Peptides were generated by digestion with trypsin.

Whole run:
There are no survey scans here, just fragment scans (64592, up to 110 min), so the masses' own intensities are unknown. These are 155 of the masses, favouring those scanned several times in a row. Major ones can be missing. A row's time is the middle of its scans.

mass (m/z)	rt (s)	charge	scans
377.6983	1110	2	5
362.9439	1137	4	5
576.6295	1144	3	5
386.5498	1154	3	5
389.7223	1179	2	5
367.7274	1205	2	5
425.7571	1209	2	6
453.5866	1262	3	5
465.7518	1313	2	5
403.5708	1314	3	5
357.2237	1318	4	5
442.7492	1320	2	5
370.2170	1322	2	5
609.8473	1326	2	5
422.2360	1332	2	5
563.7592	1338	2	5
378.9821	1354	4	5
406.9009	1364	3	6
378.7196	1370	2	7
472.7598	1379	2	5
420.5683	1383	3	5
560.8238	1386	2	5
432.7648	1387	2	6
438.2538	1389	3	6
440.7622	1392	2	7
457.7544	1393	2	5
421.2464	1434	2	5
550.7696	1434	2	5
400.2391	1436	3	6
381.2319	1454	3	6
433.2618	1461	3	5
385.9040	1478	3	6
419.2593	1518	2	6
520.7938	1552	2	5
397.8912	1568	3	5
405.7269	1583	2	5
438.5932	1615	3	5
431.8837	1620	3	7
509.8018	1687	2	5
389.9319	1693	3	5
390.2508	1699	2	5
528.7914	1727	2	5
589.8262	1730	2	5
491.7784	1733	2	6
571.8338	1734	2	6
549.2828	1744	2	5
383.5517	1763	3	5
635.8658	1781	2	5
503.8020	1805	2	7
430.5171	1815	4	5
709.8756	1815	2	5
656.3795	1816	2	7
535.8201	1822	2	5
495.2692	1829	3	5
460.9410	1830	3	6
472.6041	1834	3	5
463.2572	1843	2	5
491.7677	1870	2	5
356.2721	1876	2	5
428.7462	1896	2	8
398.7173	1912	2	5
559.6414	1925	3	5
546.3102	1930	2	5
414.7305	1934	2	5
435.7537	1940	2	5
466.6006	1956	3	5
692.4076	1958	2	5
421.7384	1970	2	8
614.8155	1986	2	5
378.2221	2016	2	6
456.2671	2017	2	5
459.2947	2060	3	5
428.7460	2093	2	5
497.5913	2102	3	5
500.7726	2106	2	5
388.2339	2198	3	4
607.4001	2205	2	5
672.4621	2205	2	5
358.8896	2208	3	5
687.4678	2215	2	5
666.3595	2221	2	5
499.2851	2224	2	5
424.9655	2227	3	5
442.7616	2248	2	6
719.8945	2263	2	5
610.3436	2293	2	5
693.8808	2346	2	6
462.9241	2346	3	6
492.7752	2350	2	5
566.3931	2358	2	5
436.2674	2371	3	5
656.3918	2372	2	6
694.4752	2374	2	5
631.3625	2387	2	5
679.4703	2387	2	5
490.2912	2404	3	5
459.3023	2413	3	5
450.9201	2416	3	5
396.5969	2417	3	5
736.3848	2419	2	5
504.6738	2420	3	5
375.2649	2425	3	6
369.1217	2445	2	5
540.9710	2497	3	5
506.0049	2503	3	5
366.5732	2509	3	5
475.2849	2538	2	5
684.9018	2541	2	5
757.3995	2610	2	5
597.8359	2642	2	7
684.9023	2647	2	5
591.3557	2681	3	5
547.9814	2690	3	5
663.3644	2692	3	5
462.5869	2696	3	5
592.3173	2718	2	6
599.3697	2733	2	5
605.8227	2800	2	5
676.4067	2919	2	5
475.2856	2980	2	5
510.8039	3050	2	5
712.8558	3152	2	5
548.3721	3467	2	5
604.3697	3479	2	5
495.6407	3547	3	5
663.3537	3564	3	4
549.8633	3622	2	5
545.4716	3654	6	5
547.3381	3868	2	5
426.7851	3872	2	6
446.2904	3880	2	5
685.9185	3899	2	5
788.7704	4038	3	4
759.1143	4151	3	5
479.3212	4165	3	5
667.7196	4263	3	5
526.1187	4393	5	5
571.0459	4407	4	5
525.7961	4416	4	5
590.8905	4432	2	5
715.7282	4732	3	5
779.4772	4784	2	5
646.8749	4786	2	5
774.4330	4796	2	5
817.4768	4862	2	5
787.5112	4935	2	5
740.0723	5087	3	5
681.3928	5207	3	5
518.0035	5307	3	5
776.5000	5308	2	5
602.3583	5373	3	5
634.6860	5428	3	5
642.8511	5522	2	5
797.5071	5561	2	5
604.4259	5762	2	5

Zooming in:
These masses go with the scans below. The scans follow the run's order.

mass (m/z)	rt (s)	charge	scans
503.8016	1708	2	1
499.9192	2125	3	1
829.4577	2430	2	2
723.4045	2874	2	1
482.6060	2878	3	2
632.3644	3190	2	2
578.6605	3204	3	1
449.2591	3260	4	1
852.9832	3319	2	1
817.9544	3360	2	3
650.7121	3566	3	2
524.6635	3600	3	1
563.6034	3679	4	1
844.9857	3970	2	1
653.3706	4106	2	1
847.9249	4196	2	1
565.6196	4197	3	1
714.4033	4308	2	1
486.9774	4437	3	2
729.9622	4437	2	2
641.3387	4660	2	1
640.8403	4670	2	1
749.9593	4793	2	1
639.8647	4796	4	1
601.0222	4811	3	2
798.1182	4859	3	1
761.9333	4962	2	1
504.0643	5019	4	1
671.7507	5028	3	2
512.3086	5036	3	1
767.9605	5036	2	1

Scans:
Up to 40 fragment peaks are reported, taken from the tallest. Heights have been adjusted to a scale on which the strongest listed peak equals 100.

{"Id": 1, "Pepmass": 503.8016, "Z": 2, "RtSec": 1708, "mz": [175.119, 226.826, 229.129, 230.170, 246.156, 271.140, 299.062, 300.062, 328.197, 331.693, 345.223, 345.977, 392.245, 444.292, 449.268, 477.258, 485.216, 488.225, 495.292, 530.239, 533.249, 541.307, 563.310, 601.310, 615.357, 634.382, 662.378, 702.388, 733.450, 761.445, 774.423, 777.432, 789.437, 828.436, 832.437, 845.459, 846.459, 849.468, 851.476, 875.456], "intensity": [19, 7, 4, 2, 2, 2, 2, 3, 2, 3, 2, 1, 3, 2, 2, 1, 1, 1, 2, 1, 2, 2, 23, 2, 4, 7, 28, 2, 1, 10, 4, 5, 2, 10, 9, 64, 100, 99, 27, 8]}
Candidates, best first: {"(tmtpro)-SGNVVAR": "near certain, 99%"}
What each peak is: b4 = 662.378, b3 = 563.310, y1 = 175.119, b5 = 761.445, a4 = 634.382, y6 = 615.357, y2-NH3 = 229.129, b1 = 392.245, y3 = 345.223, y5-NH3 = 541.307, y2 = 246.156, y3-NH3 = 328.197, y4 = 444.292, b2 = 449.268, parent-NH3^2 = 495.292, int GNV = 271.140, a5 = 733.450

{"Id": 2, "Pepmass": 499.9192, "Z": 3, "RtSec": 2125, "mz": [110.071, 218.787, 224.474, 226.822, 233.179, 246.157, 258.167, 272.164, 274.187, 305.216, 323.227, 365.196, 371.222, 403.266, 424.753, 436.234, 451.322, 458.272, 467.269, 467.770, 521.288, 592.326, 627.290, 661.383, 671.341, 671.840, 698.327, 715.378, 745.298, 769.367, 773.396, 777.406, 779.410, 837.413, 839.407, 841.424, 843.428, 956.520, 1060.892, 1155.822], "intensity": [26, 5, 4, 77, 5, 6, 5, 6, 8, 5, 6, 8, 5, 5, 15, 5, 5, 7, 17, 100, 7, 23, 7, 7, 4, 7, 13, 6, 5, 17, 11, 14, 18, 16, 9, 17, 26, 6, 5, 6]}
Candidates, best first: {"(tmtpro)-ESAHAAMSYAR": "near certain, 99%"}
What each peak is: immonium H = 110.071, b3 = 592.326, y7 = 769.367, y6 = 698.327, b4^2 = 365.196, b2 = 521.288, y5 = 627.290, y2 = 246.157, tag ion = 305.216, b6^2 = 436.234

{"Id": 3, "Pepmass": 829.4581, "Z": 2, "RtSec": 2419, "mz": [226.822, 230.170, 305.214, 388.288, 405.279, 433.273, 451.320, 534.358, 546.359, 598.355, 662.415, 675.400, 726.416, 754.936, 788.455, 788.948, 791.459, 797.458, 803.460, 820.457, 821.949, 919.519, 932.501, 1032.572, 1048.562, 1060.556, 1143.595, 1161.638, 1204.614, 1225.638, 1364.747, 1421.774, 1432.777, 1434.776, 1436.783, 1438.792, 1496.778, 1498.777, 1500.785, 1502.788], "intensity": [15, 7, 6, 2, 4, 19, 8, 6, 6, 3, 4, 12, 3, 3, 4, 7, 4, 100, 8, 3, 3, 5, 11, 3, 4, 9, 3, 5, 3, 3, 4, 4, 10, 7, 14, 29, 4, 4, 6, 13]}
Candidates, best first: {"(tmtpro)-QLEQEQM(ox)K(tmtpro)": "near certain, 99%"}
What each peak is: parent-CH4SO^2 = 797.458, b1 = 433.273, b3 = 675.400, b5 = 932.501, b6 = 1060.556, y1 = 451.320, b4 = 803.460, b2 = 546.359, y2-CH4SO = 534.358, tag ion = 305.214, y7-CH4SO = 1161.638, y5-CH4SO = 919.519, y4-CH4SO = 791.459, y3-CH4SO = 662.415, y6-CH4SO = 1048.562, a1 = 405.279, y7 = 1225.638, y3 = 726.416, y2 = 598.355, b7-CH4SO = 1143.595, parent-H2O^2 = 820.457

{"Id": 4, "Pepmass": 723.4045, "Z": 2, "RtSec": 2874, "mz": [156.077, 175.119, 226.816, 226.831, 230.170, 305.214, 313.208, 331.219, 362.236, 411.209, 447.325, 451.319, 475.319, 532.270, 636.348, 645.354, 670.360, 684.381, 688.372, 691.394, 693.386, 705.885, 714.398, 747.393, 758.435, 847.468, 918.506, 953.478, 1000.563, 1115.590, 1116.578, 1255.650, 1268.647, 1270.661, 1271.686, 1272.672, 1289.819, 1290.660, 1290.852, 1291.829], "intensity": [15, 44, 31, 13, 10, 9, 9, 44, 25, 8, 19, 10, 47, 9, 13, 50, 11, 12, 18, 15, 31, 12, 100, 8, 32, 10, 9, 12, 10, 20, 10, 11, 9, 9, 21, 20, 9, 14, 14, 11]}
Candidates, best first: {"(tmtpro)-GIPADLEDRR": "near certain, 99%"}
What each peak is: parent-H2O^2 = 714.398, b2 = 475.319, y2 = 331.219, y1 = 175.119, b5 = 758.435, b1 = 362.236, b9 = 1271.686, b8 = 1115.590, a2 = 447.325, y5 = 688.372, b9^2 = 636.348, y8-H2O = 953.478, y5-H2O = 670.360, b7 = 1000.563, y2-H2O = 313.208, tag ion = 305.214

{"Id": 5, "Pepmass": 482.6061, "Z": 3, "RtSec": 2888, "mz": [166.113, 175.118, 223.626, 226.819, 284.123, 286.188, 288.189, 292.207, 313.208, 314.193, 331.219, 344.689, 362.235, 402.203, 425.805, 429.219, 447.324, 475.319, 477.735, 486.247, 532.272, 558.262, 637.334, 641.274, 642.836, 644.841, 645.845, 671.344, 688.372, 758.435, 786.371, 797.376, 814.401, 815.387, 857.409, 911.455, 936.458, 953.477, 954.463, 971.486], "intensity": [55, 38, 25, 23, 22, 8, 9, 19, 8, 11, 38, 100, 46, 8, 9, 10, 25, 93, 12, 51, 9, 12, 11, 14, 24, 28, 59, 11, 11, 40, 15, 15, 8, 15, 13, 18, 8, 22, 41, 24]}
The same neutral mass as scan 4, in a different charge state and at about the same time. The peaks in common include scan 4's b1, b2, b5, y1, y2 and y5.
Candidates, best first: {"(tmtpro)-GIPADLEDRR": "near certain, 99%"}
What each peak is: y5^2 = 344.689, b2 = 475.319, y2^2 = 166.113, y8^2 = 486.247, b1 = 362.235, y8-NH3 = 954.463, b5 = 758.435, y1 = 175.118, y2 = 331.219, y3^2 = 223.626, a2 = 447.324, y8 = 971.486, int PAD = 284.123, y8-H2O = 953.477, y6-NH3 = 786.371, int PADLED = 641.274, y7-NH3 = 857.409, y4-NH3 = 558.262, y8-NH3^2 = 477.735, y5 = 688.372, y2-NH3 = 314.193, y5-NH3 = 671.344, y3-NH3 = 429.219, y6^2 = 402.203, y2-H2O = 313.208

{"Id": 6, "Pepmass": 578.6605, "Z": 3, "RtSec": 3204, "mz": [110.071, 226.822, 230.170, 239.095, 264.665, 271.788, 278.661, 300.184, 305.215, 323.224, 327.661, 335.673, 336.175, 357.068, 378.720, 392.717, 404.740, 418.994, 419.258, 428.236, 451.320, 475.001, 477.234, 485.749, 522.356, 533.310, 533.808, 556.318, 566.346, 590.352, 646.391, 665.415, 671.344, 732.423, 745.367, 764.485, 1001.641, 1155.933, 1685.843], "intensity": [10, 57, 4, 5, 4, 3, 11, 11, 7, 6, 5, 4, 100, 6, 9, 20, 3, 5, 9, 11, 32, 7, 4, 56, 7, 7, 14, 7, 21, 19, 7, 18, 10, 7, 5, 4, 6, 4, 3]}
Candidates, best first: {"(tmtpro)-NHDIADVVDK(tmtpro)": "near certain, 99%"}
What each peak is: b3^2 = 336.175, b6^2 = 485.749, y1 = 451.320, y2 = 566.346, b4^2 = 392.717, y3 = 665.415, b5^2 = 428.236, b2^2 = 278.661, b3 = 671.344, immonium H = 110.071, b1 = 419.258, tag ion = 305.215, b2 = 556.318, b3-NH3^2 = 327.661, b6-NH3^2 = 477.234, y4 = 764.485

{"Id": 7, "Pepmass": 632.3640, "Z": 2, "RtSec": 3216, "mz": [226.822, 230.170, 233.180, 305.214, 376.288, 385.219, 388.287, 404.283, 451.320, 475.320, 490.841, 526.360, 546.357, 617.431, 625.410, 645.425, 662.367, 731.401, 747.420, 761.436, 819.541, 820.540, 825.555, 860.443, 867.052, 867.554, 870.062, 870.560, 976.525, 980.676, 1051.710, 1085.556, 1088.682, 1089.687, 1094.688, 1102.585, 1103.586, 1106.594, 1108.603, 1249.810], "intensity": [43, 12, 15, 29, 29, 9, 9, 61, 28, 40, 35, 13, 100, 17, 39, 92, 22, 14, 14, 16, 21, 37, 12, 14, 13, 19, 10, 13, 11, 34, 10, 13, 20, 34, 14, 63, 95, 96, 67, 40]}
Candidates, best first: {"(tmtpro)-VEQ(deam)VTNLR": "very likely, 85%"}
What each peak is: b1 = 404.283, tag ion = 305.214, a1 = 376.288, b3 = 662.367, b4 = 761.436, y6 = 731.401, y7 = 860.443, b6 = 976.525, y3-NH3 = 385.219

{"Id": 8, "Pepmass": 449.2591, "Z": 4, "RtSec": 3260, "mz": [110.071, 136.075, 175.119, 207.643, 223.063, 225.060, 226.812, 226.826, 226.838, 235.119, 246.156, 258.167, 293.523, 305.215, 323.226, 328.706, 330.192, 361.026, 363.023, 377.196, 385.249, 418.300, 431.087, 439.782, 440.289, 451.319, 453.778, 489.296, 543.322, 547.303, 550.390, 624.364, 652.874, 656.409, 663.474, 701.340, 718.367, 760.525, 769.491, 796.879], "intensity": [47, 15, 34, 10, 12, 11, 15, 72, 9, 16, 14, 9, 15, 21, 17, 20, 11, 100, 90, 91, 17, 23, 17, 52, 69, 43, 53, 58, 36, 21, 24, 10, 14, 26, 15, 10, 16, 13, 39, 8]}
Candidates, best first: {"(tmtpro)-THLLHAVGNGIMAR": "near certain, 99%"}
What each peak is: y3 = 377.196, b6^2 = 489.296, b5^2 = 453.778, immonium H = 110.071, b4 = 769.491, b2 = 543.322, y1 = 175.119, b3 = 656.409, tag ion = 305.215, y5 = 547.303, b3^2 = 328.706, b4^2 = 385.249, y7 = 718.367, b10^2 = 652.874, y2 = 246.156, b9^2 = 624.364, y7-NH3 = 701.340

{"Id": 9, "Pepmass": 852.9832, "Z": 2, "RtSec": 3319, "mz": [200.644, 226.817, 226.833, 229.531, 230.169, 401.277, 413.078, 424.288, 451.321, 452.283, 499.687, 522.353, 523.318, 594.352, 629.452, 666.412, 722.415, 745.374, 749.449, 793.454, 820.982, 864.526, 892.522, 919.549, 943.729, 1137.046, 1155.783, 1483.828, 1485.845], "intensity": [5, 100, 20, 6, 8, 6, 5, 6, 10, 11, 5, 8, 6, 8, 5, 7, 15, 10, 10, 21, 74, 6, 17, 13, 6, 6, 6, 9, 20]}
Candidates, best first: {"(tmtpro)-FAAQAVM(ox)GSAK(tmtpro)": "near certain, 99%"}
What each peak is: parent-CH4SO^2 = 820.982, b5 = 793.454, b6 = 892.522, b4 = 722.415, y7-CH4SO = 919.549, b1 = 452.283, y1 = 451.321, y5-CH4SO = 749.449, y2 = 522.353, b3 = 594.352, y4 = 666.412, a6 = 864.526, a1 = 424.288, b2 = 523.318

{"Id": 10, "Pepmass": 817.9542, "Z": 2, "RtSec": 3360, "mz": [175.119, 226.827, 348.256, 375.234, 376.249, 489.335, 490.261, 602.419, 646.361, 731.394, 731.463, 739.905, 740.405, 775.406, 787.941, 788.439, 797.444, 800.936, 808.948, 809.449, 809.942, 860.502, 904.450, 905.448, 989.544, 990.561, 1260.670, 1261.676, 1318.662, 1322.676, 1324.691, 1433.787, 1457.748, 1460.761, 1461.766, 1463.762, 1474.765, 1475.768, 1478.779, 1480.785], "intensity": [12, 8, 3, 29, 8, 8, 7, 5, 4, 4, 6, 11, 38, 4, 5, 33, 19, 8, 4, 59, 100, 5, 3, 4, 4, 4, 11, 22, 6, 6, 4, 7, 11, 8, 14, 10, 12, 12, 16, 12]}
Candidates, best first: {"(tmtpro)-ALLEEERDSLR": "near certain, 99%"}
What each peak is: parent-NH3^2 = 809.449, y3 = 375.234, y1 = 175.119, b8 = 1260.670, b2 = 489.335, b1 = 376.249, y4 = 490.261, b4 = 731.463, b3 = 602.419, b5 = 860.502, parent-H2O^2 = 808.948, y6 = 775.406, b6 = 989.544, y5 = 646.361, y7 = 904.450, a1 = 348.256

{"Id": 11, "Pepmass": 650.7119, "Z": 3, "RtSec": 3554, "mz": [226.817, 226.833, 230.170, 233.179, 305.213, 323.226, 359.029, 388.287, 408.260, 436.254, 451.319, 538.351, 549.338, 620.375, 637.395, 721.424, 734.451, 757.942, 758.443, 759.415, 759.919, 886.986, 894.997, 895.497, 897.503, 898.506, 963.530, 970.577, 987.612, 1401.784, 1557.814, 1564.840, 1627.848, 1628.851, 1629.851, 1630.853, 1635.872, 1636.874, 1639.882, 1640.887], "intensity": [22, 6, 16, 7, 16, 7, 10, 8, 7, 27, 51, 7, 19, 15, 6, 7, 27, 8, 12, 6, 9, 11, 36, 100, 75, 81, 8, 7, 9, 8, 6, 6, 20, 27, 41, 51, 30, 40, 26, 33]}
Candidates, best first: {"(tmtpro)-MIATNQPRPWK(tmtpro)": "near certain, 99%"}
What each peak is: y1 = 451.319, b1 = 436.254, y3 = 734.451, b2 = 549.338, tag ion = 305.213, b3 = 620.375, y10^2 M+1 = 758.443, y5 = 987.612, y10^2 = 757.942, b6 = 963.530, y9 = 1401.784, a1 = 408.260, y5-NH3 = 970.577, b4 = 721.424, y2 = 637.395

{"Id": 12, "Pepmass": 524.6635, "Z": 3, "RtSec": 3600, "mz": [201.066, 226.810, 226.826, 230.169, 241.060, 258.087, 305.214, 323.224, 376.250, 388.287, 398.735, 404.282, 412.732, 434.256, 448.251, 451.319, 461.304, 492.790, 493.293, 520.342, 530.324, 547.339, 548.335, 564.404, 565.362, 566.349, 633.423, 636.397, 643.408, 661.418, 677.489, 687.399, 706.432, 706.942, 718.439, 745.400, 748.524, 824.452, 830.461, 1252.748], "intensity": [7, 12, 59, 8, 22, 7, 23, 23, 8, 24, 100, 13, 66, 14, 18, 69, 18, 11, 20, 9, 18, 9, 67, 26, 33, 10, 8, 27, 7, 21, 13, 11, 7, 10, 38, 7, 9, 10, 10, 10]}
Candidates, best first: {"(tmtpro)-ELT(-h2o)GHALLK(tmtpro)": "very likely, 85%"}
What each peak is: y1 = 451.319, b5^2 = 412.732, y2 = 564.404, tag ion = 305.214, b6^2 = 448.251, b1 = 434.256, y3 = 677.489, b4 = 687.399, b5 = 824.452, y4 = 748.524, b2 = 547.339

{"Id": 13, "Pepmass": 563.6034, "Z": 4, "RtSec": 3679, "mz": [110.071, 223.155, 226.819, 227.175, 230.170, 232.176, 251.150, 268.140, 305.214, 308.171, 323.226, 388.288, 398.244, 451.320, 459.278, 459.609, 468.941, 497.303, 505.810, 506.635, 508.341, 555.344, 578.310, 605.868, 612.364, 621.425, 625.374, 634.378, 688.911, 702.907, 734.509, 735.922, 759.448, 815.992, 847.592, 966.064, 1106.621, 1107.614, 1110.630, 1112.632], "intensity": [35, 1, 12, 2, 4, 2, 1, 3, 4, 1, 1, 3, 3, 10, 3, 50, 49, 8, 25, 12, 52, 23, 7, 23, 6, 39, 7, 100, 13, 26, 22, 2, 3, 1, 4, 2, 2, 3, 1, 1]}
Candidates, best first: {"(tmtpro)-TGDK(tmtpro)VTGHLLIGK(tmtpro)": "near certain, 99%"}
What each peak is: b7^2 = 634.378, y2 = 508.341, b8^3 = 468.941, y3 = 621.425, immonium H = 110.071, b8^2 = 702.907, b4^2 = 505.810, b6^2 = 605.868, b5^2 = 555.344, y4 = 734.509, b9^3 = 506.635, y1 = 451.320, b3 = 578.310, b7-H2O^2 = 625.374, y5 = 847.592, tag ion = 305.214, b9^2 = 759.448, int LL = 227.175, int GHL = 308.171, int HL-CO = 223.155, b10^2 = 815.992, int HL = 251.150

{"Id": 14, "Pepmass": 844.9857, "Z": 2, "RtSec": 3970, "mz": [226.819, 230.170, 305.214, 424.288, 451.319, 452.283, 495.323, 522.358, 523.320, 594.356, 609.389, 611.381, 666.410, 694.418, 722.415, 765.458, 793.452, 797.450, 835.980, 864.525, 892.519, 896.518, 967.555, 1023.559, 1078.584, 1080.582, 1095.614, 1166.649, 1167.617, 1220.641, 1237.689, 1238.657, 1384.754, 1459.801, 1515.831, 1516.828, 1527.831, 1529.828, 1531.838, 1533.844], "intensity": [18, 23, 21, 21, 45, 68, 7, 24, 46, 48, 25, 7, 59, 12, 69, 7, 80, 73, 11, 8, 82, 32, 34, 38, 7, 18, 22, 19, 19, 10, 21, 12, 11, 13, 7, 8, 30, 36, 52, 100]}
Against scan 9, the neutral mass is about 16.00 Da lighter. Recurring here: scan 9's b2, b3, b4, b5, b6, y1, y2 and y4.
Candidates, best first: {"(tmtpro)-FAAQAVMGSAK(tmtpro)": "near certain, 99%"}
What each peak is: b6 = 892.519, b5 = 793.452, y5 = 797.450, b4 = 722.415, b1 = 452.283, y4 = 666.410, b3 = 594.356, b2 = 523.320, y1 = 451.319, b7 = 1023.559, y7 = 967.555, y6 = 896.518, y3 = 609.389, y2 = 522.358, y8 = 1095.614, tag ion = 305.214, y10 = 1237.689, a1 = 424.288, y9 = 1166.649, b9 = 1167.617, b8 = 1080.582, b10 = 1238.657, a4 = 694.418, parent-H2O^2 = 835.980, b10-H2O = 1220.641, a6 = 864.525, a5 = 765.458, y8-NH3 = 1078.584, a2 = 495.323

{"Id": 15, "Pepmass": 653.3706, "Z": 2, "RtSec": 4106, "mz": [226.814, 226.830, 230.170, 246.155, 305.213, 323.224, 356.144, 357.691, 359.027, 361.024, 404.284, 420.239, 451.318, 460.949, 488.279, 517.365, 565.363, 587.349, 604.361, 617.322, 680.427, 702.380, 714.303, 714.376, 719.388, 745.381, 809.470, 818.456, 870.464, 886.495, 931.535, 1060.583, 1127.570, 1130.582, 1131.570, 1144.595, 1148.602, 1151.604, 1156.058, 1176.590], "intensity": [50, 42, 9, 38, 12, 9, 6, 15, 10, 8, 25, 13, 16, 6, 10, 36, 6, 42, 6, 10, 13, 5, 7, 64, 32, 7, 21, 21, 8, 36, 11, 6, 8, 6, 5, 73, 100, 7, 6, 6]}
Candidates, best first: {"(tmtpro)-DLADVIEAR": "near certain, 99%"}
What each peak is: y5 = 587.349, y2 = 246.155, y8 = 886.495, b4 = 719.388, b5 = 818.456, b1 = 420.239, tag ion = 305.213, b6 = 931.535, y4 = 488.279, b7 = 1060.583, b3 = 604.361, y6 = 702.380

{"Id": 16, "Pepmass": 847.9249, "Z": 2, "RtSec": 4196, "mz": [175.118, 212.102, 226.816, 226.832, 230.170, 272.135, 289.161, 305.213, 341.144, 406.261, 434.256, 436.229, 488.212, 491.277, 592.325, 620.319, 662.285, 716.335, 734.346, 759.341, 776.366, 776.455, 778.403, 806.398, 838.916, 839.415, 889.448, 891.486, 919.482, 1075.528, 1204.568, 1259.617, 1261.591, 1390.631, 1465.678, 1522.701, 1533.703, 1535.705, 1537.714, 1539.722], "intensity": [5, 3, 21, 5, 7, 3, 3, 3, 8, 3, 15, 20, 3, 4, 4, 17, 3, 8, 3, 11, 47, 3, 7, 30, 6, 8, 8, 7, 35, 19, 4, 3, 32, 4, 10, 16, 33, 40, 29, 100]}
Candidates, best first: {"(tmtpro)-EGEWIPNEFGGR": "near certain, 99%"}
What each peak is: y7 = 776.366, b5 = 919.482, y11 = 1261.591, b4 = 806.398, y4 = 436.229, y9 = 1075.528, b3 = 620.319, b1 = 434.256, y7-NH3 = 759.341, parent-NH3^2 = 839.415, y8 = 889.448, int PNE = 341.144, a4 = 778.403, a5 = 891.486, parent-H2O^2 = 838.916, y1 = 175.118, a3 = 592.325, b2 = 491.277, y10 = 1204.568, y6-NH3 = 662.285, a1 = 406.261, int PNEF = 488.212, y3 = 289.161, b8 = 1259.617, int PN = 212.102, y3-NH3 = 272.135, tag ion = 305.213

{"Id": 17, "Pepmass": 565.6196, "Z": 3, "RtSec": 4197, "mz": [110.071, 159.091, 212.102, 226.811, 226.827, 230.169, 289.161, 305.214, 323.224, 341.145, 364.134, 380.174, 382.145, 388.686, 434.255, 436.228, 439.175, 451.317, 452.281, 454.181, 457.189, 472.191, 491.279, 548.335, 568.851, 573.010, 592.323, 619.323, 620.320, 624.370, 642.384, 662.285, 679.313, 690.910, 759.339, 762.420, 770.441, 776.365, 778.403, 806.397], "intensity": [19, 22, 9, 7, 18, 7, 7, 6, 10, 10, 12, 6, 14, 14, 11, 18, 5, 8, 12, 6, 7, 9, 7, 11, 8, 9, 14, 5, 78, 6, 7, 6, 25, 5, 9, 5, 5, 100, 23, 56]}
Same neutral mass as scan 16, at another charge and at about the same time. Recurring here: scan 16's b1, b2, b3, b4, y3, y4 and y7.
Candidates, best first: {"(tmtpro)-EGEWIPNEFGGR": "near certain, 99%"}
What each peak is: y7 = 776.365, b3 = 620.320, b4 = 806.397, y6 = 679.313, a4 = 778.403, immonium W = 159.091, y4 = 436.228, y7^2 = 388.686, a3 = 592.323, b1 = 434.255, int PNE = 341.145, y7-NH3 = 759.339, int PN = 212.102, b2 = 491.279, y3 = 289.161, tag ion = 305.214, y6-NH3 = 662.285, y7-NH3^2 = 380.174

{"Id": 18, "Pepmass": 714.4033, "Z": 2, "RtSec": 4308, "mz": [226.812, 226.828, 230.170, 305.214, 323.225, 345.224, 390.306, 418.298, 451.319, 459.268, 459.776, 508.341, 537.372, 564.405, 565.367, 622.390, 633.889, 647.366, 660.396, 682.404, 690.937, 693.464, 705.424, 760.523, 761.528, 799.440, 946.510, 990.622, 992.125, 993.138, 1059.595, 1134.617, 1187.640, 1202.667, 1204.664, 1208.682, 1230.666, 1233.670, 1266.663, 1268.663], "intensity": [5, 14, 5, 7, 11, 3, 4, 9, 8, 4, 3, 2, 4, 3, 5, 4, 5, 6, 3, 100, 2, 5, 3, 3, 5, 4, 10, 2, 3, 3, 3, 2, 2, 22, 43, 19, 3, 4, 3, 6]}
Candidates, best first: {"(tmtpro)-LFGVGTGM(ox)GLR": "very likely, 90%"}
What each peak is: parent-CH4SO^2 = 682.404, y10-CH4SO = 946.510, b1 = 418.298, tag ion = 305.214, b2 = 565.367, b3 = 622.390, a1 = 390.306, y9-CH4SO = 799.440, a2 = 537.372, y3 = 345.224

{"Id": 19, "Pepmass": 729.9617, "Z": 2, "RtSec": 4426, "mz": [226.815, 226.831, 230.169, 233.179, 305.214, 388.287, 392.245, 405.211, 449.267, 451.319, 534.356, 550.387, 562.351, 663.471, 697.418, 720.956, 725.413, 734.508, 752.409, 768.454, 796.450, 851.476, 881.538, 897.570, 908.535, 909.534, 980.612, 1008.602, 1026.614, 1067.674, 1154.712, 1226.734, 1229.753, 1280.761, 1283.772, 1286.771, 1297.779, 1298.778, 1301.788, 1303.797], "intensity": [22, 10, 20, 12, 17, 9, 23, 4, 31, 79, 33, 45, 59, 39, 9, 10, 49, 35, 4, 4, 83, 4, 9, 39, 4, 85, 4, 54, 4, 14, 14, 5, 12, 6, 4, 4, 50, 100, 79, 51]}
Candidates, best first: {"(tmtpro)-SGIYALVK(tmtpro)": "near certain, 99%"}
What each peak is: b6 = 909.534, b5 = 796.450, y1 = 451.319, b3 = 562.351, b7 = 1008.602, b4 = 725.413, y2 = 550.387, y3 = 663.471, y5 = 897.570, y4 = 734.508, a3 = 534.356, b2 = 449.267, b1 = 392.245, tag ion = 305.214, y7 = 1067.674, parent-H2O^2 = 720.956, a4 = 697.418, a6 = 881.538, int GIYA = 405.211, a7 = 980.612, a5 = 768.454

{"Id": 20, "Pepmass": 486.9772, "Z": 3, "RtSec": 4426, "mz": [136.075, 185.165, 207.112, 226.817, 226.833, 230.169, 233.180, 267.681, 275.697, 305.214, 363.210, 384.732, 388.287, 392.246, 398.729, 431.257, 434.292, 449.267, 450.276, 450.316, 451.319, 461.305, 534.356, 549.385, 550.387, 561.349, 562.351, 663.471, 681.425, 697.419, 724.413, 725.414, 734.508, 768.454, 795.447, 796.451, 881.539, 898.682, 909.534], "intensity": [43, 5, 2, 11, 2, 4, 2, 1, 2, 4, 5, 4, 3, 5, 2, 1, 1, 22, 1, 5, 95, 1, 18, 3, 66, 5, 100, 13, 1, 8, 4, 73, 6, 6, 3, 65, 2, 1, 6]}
Same neutral mass as scan 19, in a different charge state and at about the same time. Recurring here: scan 19's b3, b4, b5, b6, y1, y2, y3 and y4.
Candidates, best first: {"(tmtpro)-SGIYALVK(tmtpro)": "near certain, 99%"}
What each peak is: b3 = 562.351, y1 = 451.319, b4 = 725.414, y2 = 550.387, b5 = 796.451, immonium Y = 136.075, b2 = 449.267, a3 = 534.356, y3 = 663.471, a4 = 697.419, b6 = 909.534, y4 = 734.508, a5 = 768.454, b1 = 392.246, tag ion = 305.214, y2^2 = 275.697, a6 = 881.539, b2-H2O = 431.257, y1-NH3 = 434.292

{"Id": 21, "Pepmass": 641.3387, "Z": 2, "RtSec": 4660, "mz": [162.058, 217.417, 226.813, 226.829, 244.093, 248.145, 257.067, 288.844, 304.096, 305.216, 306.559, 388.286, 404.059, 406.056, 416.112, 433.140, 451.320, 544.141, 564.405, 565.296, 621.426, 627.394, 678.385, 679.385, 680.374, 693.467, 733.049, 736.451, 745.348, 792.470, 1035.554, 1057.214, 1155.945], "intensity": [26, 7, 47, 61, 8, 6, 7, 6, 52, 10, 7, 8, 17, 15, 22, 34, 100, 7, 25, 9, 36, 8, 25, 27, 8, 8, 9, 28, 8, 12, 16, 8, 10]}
Candidates, best first: {"(ac)-M(ox)NELDGIK(tmtpro)": "near certain, 99%"}
What each peak is: y1 = 451.320, b2 = 304.096, y3 = 621.426, b3 = 433.140, y4 = 736.451, a1 = 162.058, y2 = 564.405, b3-NH3 = 416.112, tag ion = 305.216, int NE = 244.093

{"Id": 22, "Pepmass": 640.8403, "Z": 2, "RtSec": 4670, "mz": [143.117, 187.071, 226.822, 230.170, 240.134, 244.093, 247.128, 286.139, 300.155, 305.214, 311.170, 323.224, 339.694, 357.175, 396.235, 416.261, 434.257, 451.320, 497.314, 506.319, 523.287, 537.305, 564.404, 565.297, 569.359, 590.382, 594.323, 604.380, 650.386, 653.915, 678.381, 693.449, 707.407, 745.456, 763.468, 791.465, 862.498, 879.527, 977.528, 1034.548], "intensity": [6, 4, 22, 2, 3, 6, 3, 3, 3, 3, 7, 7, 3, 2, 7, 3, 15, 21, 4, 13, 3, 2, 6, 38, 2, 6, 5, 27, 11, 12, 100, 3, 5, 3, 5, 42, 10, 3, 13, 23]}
Candidates, best first: {"(tmtpro)-EMLIADGID": "near certain, 99%"}
What each peak is: b3 = 678.381, b4 = 791.465, b2 = 565.297, b7 = 1034.548, b1 = 434.257, b6 = 977.528, a3 = 650.386, b5 = 862.498, int ADG = 244.093, a4 = 763.468, int AD = 187.071, int IAD = 300.155, y3-H2O = 286.139, y2 = 247.128, tag ion = 305.214, a2 = 537.305, int IADG = 357.175

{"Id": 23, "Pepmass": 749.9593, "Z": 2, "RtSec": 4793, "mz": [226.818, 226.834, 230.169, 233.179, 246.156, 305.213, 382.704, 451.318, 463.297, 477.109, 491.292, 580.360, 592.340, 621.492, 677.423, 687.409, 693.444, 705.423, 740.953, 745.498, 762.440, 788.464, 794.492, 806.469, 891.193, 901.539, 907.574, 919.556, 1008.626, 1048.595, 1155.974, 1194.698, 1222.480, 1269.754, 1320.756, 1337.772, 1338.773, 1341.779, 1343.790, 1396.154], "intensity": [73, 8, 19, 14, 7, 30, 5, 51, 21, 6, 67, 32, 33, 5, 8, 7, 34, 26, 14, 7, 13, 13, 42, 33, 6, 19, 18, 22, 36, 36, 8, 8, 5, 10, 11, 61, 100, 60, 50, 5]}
Candidates, best first: {"(tmtpro)-WTLTLEK(tmtpro)": "near certain, 99%"}
What each peak is: b1 = 491.292, y1 = 451.318, y4 = 794.492, b6 = 1048.595, y6 = 1008.626, y3 = 693.444, b4 = 806.469, b2 = 592.340, y2 = 580.360, tag ion = 305.213, b3 = 705.423, b5 = 919.556, a1 = 463.297, b5-H2O = 901.539, y5 = 907.574, parent-H2O^2 = 740.953, b4-H2O = 788.464, a3 = 677.423, b3-H2O = 687.409

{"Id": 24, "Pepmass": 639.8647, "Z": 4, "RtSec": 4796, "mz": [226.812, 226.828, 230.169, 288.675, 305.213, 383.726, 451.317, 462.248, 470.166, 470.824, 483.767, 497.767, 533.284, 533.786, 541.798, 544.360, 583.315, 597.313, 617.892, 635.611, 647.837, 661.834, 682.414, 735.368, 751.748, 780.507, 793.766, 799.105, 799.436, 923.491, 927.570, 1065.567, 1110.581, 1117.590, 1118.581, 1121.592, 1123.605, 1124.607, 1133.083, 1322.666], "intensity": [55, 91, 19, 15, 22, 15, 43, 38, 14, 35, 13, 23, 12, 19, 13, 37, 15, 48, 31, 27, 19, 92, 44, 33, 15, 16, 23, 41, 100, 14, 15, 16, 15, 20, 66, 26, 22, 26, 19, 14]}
Candidates, best first: {"(tmtpro)-RDAFEAAQEFFGK(tmtpro)K(tmtpro)": "near certain, 99%"}
What each peak is: b9^2 = 661.834, b8^2 = 597.313, y6^2 = 682.414, y1 = 451.317, b5^2 = 462.248, y4^2 = 544.360, y3^2 = 470.824, b10^2 = 735.368, y5^2 = 617.892, parent-NH3^4 = 635.611, b6^2 = 497.767, tag ion = 305.213, b7 = 1065.567, b2^2 = 288.675, b5 = 923.491, b9 = 1322.666, b7^2 = 533.284

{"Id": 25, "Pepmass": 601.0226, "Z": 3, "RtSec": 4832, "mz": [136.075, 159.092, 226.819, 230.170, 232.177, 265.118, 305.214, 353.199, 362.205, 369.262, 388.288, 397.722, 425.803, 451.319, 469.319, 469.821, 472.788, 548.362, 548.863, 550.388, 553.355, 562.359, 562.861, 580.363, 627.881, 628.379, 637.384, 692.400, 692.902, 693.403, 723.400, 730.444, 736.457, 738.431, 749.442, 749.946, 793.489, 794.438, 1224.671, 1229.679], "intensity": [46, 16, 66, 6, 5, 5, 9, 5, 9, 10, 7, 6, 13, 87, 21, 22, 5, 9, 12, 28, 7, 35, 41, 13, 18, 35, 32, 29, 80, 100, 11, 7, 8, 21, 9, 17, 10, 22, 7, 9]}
Candidates, best first: {"(tmtpro)-AM(ox)SLAITGWVK(tmtpro)": "near certain, 99%"}
What each peak is: y1 = 451.319, y2 = 550.388, b5 = 794.438, immonium W = 159.092, b4 = 723.400, y4 = 793.489, tag ion = 305.214, b5-CH4SO = 730.444

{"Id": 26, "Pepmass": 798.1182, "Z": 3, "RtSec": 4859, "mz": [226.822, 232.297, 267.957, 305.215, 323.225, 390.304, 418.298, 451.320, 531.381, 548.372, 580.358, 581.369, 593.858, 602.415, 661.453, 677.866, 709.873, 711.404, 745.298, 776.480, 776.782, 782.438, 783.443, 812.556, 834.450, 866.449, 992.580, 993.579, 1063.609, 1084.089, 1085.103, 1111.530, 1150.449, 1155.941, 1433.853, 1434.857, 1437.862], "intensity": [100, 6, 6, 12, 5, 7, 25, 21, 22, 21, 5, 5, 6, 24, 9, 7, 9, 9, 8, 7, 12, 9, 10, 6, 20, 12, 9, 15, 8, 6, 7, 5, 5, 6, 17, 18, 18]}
Candidates, best first: unknown

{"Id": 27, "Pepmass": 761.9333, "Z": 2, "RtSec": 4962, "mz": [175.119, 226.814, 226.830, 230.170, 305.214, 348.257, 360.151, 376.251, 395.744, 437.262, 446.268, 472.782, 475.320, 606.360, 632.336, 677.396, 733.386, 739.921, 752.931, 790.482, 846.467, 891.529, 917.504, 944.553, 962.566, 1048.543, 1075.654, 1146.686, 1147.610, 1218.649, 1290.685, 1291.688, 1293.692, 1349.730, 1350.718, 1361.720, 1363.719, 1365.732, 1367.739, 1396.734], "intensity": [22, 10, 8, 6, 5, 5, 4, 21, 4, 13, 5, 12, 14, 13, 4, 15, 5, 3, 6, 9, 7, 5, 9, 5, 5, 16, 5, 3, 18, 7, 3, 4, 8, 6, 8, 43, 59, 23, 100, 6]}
Candidates, best first: {"(tmtpro)-AVMALTALASDR": "near certain, 99%"}
What each peak is: y1 = 175.119, b1 = 376.251, y11 = 1147.610, y10 = 1048.543, b4 = 677.396, b2 = 475.320, b3 = 606.360, b5 = 790.482, y9 = 917.504, y8 = 846.467, parent-H2O^2 = 752.931, y7 = 733.386, b7-H2O = 944.553, b7 = 962.566, b6 = 891.529, b8 = 1075.654, tag ion = 305.214, a1 = 348.257, y6 = 632.336, y3-NH3 = 360.151, b9 = 1146.686

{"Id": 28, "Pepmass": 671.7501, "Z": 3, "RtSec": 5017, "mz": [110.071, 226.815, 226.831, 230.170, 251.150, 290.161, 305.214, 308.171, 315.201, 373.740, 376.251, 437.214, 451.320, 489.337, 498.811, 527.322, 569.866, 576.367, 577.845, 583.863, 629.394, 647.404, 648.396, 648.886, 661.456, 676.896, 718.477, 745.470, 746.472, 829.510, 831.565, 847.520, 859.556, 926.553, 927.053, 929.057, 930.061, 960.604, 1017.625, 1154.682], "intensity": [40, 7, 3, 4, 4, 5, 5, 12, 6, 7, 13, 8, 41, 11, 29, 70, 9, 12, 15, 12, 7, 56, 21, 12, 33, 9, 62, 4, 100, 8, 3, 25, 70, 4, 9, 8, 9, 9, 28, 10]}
Candidates, best first: {"(tmtpro)-AISAVIHGLEGPIK(tmtpro)": "near certain, 99%"}
What each peak is: b5 = 746.472, b6 = 859.556, b8^2 = 527.322, y4 = 718.477, b4 = 647.404, y1 = 451.320, immonium H = 110.071, y3 = 661.456, b7^2 = 498.811, y7 = 1017.625, y5 = 847.520, y8^2 = 577.845, b1 = 376.251, b9^2 = 583.863, b3 = 576.367, int IHG = 308.171, b2 = 489.337, y8 = 1154.682, y6 = 960.604, b11^2 = 676.896, y5-H2O = 829.510, int HGLE = 437.214, b4-H2O = 629.394, tag ion = 305.214, int IH = 251.150, a6 = 831.565

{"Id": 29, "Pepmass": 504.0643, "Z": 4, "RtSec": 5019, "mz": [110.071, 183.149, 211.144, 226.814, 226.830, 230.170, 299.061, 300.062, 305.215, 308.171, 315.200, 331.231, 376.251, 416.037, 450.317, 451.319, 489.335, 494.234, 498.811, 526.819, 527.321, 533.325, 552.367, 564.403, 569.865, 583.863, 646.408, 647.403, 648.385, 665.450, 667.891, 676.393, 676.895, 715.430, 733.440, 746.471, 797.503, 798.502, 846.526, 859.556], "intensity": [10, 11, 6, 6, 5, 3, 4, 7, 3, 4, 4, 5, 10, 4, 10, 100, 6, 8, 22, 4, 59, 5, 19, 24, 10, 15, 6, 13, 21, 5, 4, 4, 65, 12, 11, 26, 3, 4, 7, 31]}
The same neutral mass as scan 28, at another charge and at about the same time. The peaks in common include scan 28's b4, b5, b6, b7^2, b8^2, b9^2, b11^2 and y1.
Candidates, best first: {"(tmtpro)-AISAVIHGLEGPIK(tmtpro)": "near certain, 99%"}
What each peak is: y1 = 451.319, b11^2 = 676.895, b8^2 = 527.321, b6 = 859.556, b5 = 746.471, y2 = 564.403, b7^2 = 498.811, b10^2 = 648.385, b9^2 = 583.863, b4 = 647.403, int PI-CO = 183.149, b1 = 376.251, immonium H = 110.071, int PI = 211.144, b2 = 489.335, y3^2 = 331.231, b11-H2O^2 = 667.891, int IHG = 308.171, tag ion = 305.215

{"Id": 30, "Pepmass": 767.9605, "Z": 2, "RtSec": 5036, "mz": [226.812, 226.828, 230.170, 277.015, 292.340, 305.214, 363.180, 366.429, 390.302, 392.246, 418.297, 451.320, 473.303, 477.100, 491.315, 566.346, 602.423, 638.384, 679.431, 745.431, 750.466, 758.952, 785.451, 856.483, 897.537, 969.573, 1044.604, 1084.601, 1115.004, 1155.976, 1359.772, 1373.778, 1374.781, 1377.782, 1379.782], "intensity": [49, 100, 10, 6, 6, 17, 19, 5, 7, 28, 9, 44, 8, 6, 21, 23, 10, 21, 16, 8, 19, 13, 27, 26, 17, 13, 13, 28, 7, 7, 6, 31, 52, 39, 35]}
Candidates, best first: {"(tmtpro)-SVFFALDK(tmtpro)": "near certain, 99%"}
What each peak is: y1 = 451.320, b7 = 1084.601, b1 = 392.246, b4 = 785.451, b5 = 856.483, y2 = 566.346, b3 = 638.384, b2 = 491.315, y4 = 750.466, y5 = 897.537, tag ion = 305.214, y3 = 679.431, y6 = 1044.604, parent-H2O^2 = 758.952, b6 = 969.573, b2-H2O = 473.303

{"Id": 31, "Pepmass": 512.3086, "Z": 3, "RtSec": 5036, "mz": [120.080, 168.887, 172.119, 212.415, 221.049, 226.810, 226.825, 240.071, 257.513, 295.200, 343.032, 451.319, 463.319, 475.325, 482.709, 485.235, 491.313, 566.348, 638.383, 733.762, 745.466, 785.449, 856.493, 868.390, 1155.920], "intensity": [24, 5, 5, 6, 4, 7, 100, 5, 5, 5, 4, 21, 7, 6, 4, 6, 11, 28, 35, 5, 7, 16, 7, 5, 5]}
Same neutral mass as scan 30, in a different charge state and at about the same time. The peaks in common include scan 30's b2, b3, b4, b5, y1 and y2.
Candidates, best first: {"(tmtpro)-SVFFALDK(tmtpro)": "near certain, 99%"}
What each peak is: b3 = 638.383, y2 = 566.348, immonium F = 120.080, y1 = 451.319, b4 = 785.449, b2 = 491.313, b5 = 856.493, a2 = 463.319

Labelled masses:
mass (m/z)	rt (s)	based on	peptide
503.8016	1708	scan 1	(tmtpro)-SGNVVAR
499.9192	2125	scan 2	(tmtpro)-ESAHAAMSYAR
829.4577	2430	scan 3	(tmtpro)-QLEQEQM(ox)K(tmtpro)
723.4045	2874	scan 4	(tmtpro)-GIPADLEDRR
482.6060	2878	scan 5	(tmtpro)-GIPADLEDRR
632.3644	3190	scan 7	(tmtpro)-VEQ(deam)VTNLR
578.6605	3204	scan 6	(tmtpro)-NHDIADVVDK(tmtpro)
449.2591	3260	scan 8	(tmtpro)-THLLHAVGNGIMAR
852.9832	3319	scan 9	(tmtpro)-FAAQAVM(ox)GSAK(tmtpro)
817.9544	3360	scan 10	(tmtpro)-ALLEEERDSLR
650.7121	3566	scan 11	(tmtpro)-MIATNQPRPWK(tmtpro)
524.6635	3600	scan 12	(tmtpro)-ELT(-h2o)GHALLK(tmtpro)
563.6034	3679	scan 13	(tmtpro)-TGDK(tmtpro)VTGHLLIGK(tmtpro)
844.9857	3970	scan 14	(tmtpro)-FAAQAVMGSAK(tmtpro)
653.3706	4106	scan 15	(tmtpro)-DLADVIEAR
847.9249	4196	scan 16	(tmtpro)-EGEWIPNEFGGR
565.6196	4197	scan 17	(tmtpro)-EGEWIPNEFGGR
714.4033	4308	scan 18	(tmtpro)-LFGVGTGM(ox)GLR
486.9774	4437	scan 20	(tmtpro)-SGIYALVK(tmtpro)
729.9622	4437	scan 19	(tmtpro)-SGIYALVK(tmtpro)
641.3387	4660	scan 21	(ac)-M(ox)NELDGIK(tmtpro)
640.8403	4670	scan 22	(tmtpro)-EMLIADGID
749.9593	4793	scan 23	(tmtpro)-WTLTLEK(tmtpro)
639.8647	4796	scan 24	(tmtpro)-RDAFEAAQEFFGK(tmtpro)K(tmtpro)
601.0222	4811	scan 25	(tmtpro)-AM(ox)SLAITGWVK(tmtpro)
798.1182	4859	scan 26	unlabelled
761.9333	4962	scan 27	(tmtpro)-AVMALTALASDR
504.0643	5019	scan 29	(tmtpro)-AISAVIHGLEGPIK(tmtpro)
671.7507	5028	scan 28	(tmtpro)-AISAVIHGLEGPIK(tmtpro)
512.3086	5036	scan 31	(tmtpro)-SVFFALDK(tmtpro)
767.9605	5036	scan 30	(tmtpro)-SVFFALDK(tmtpro)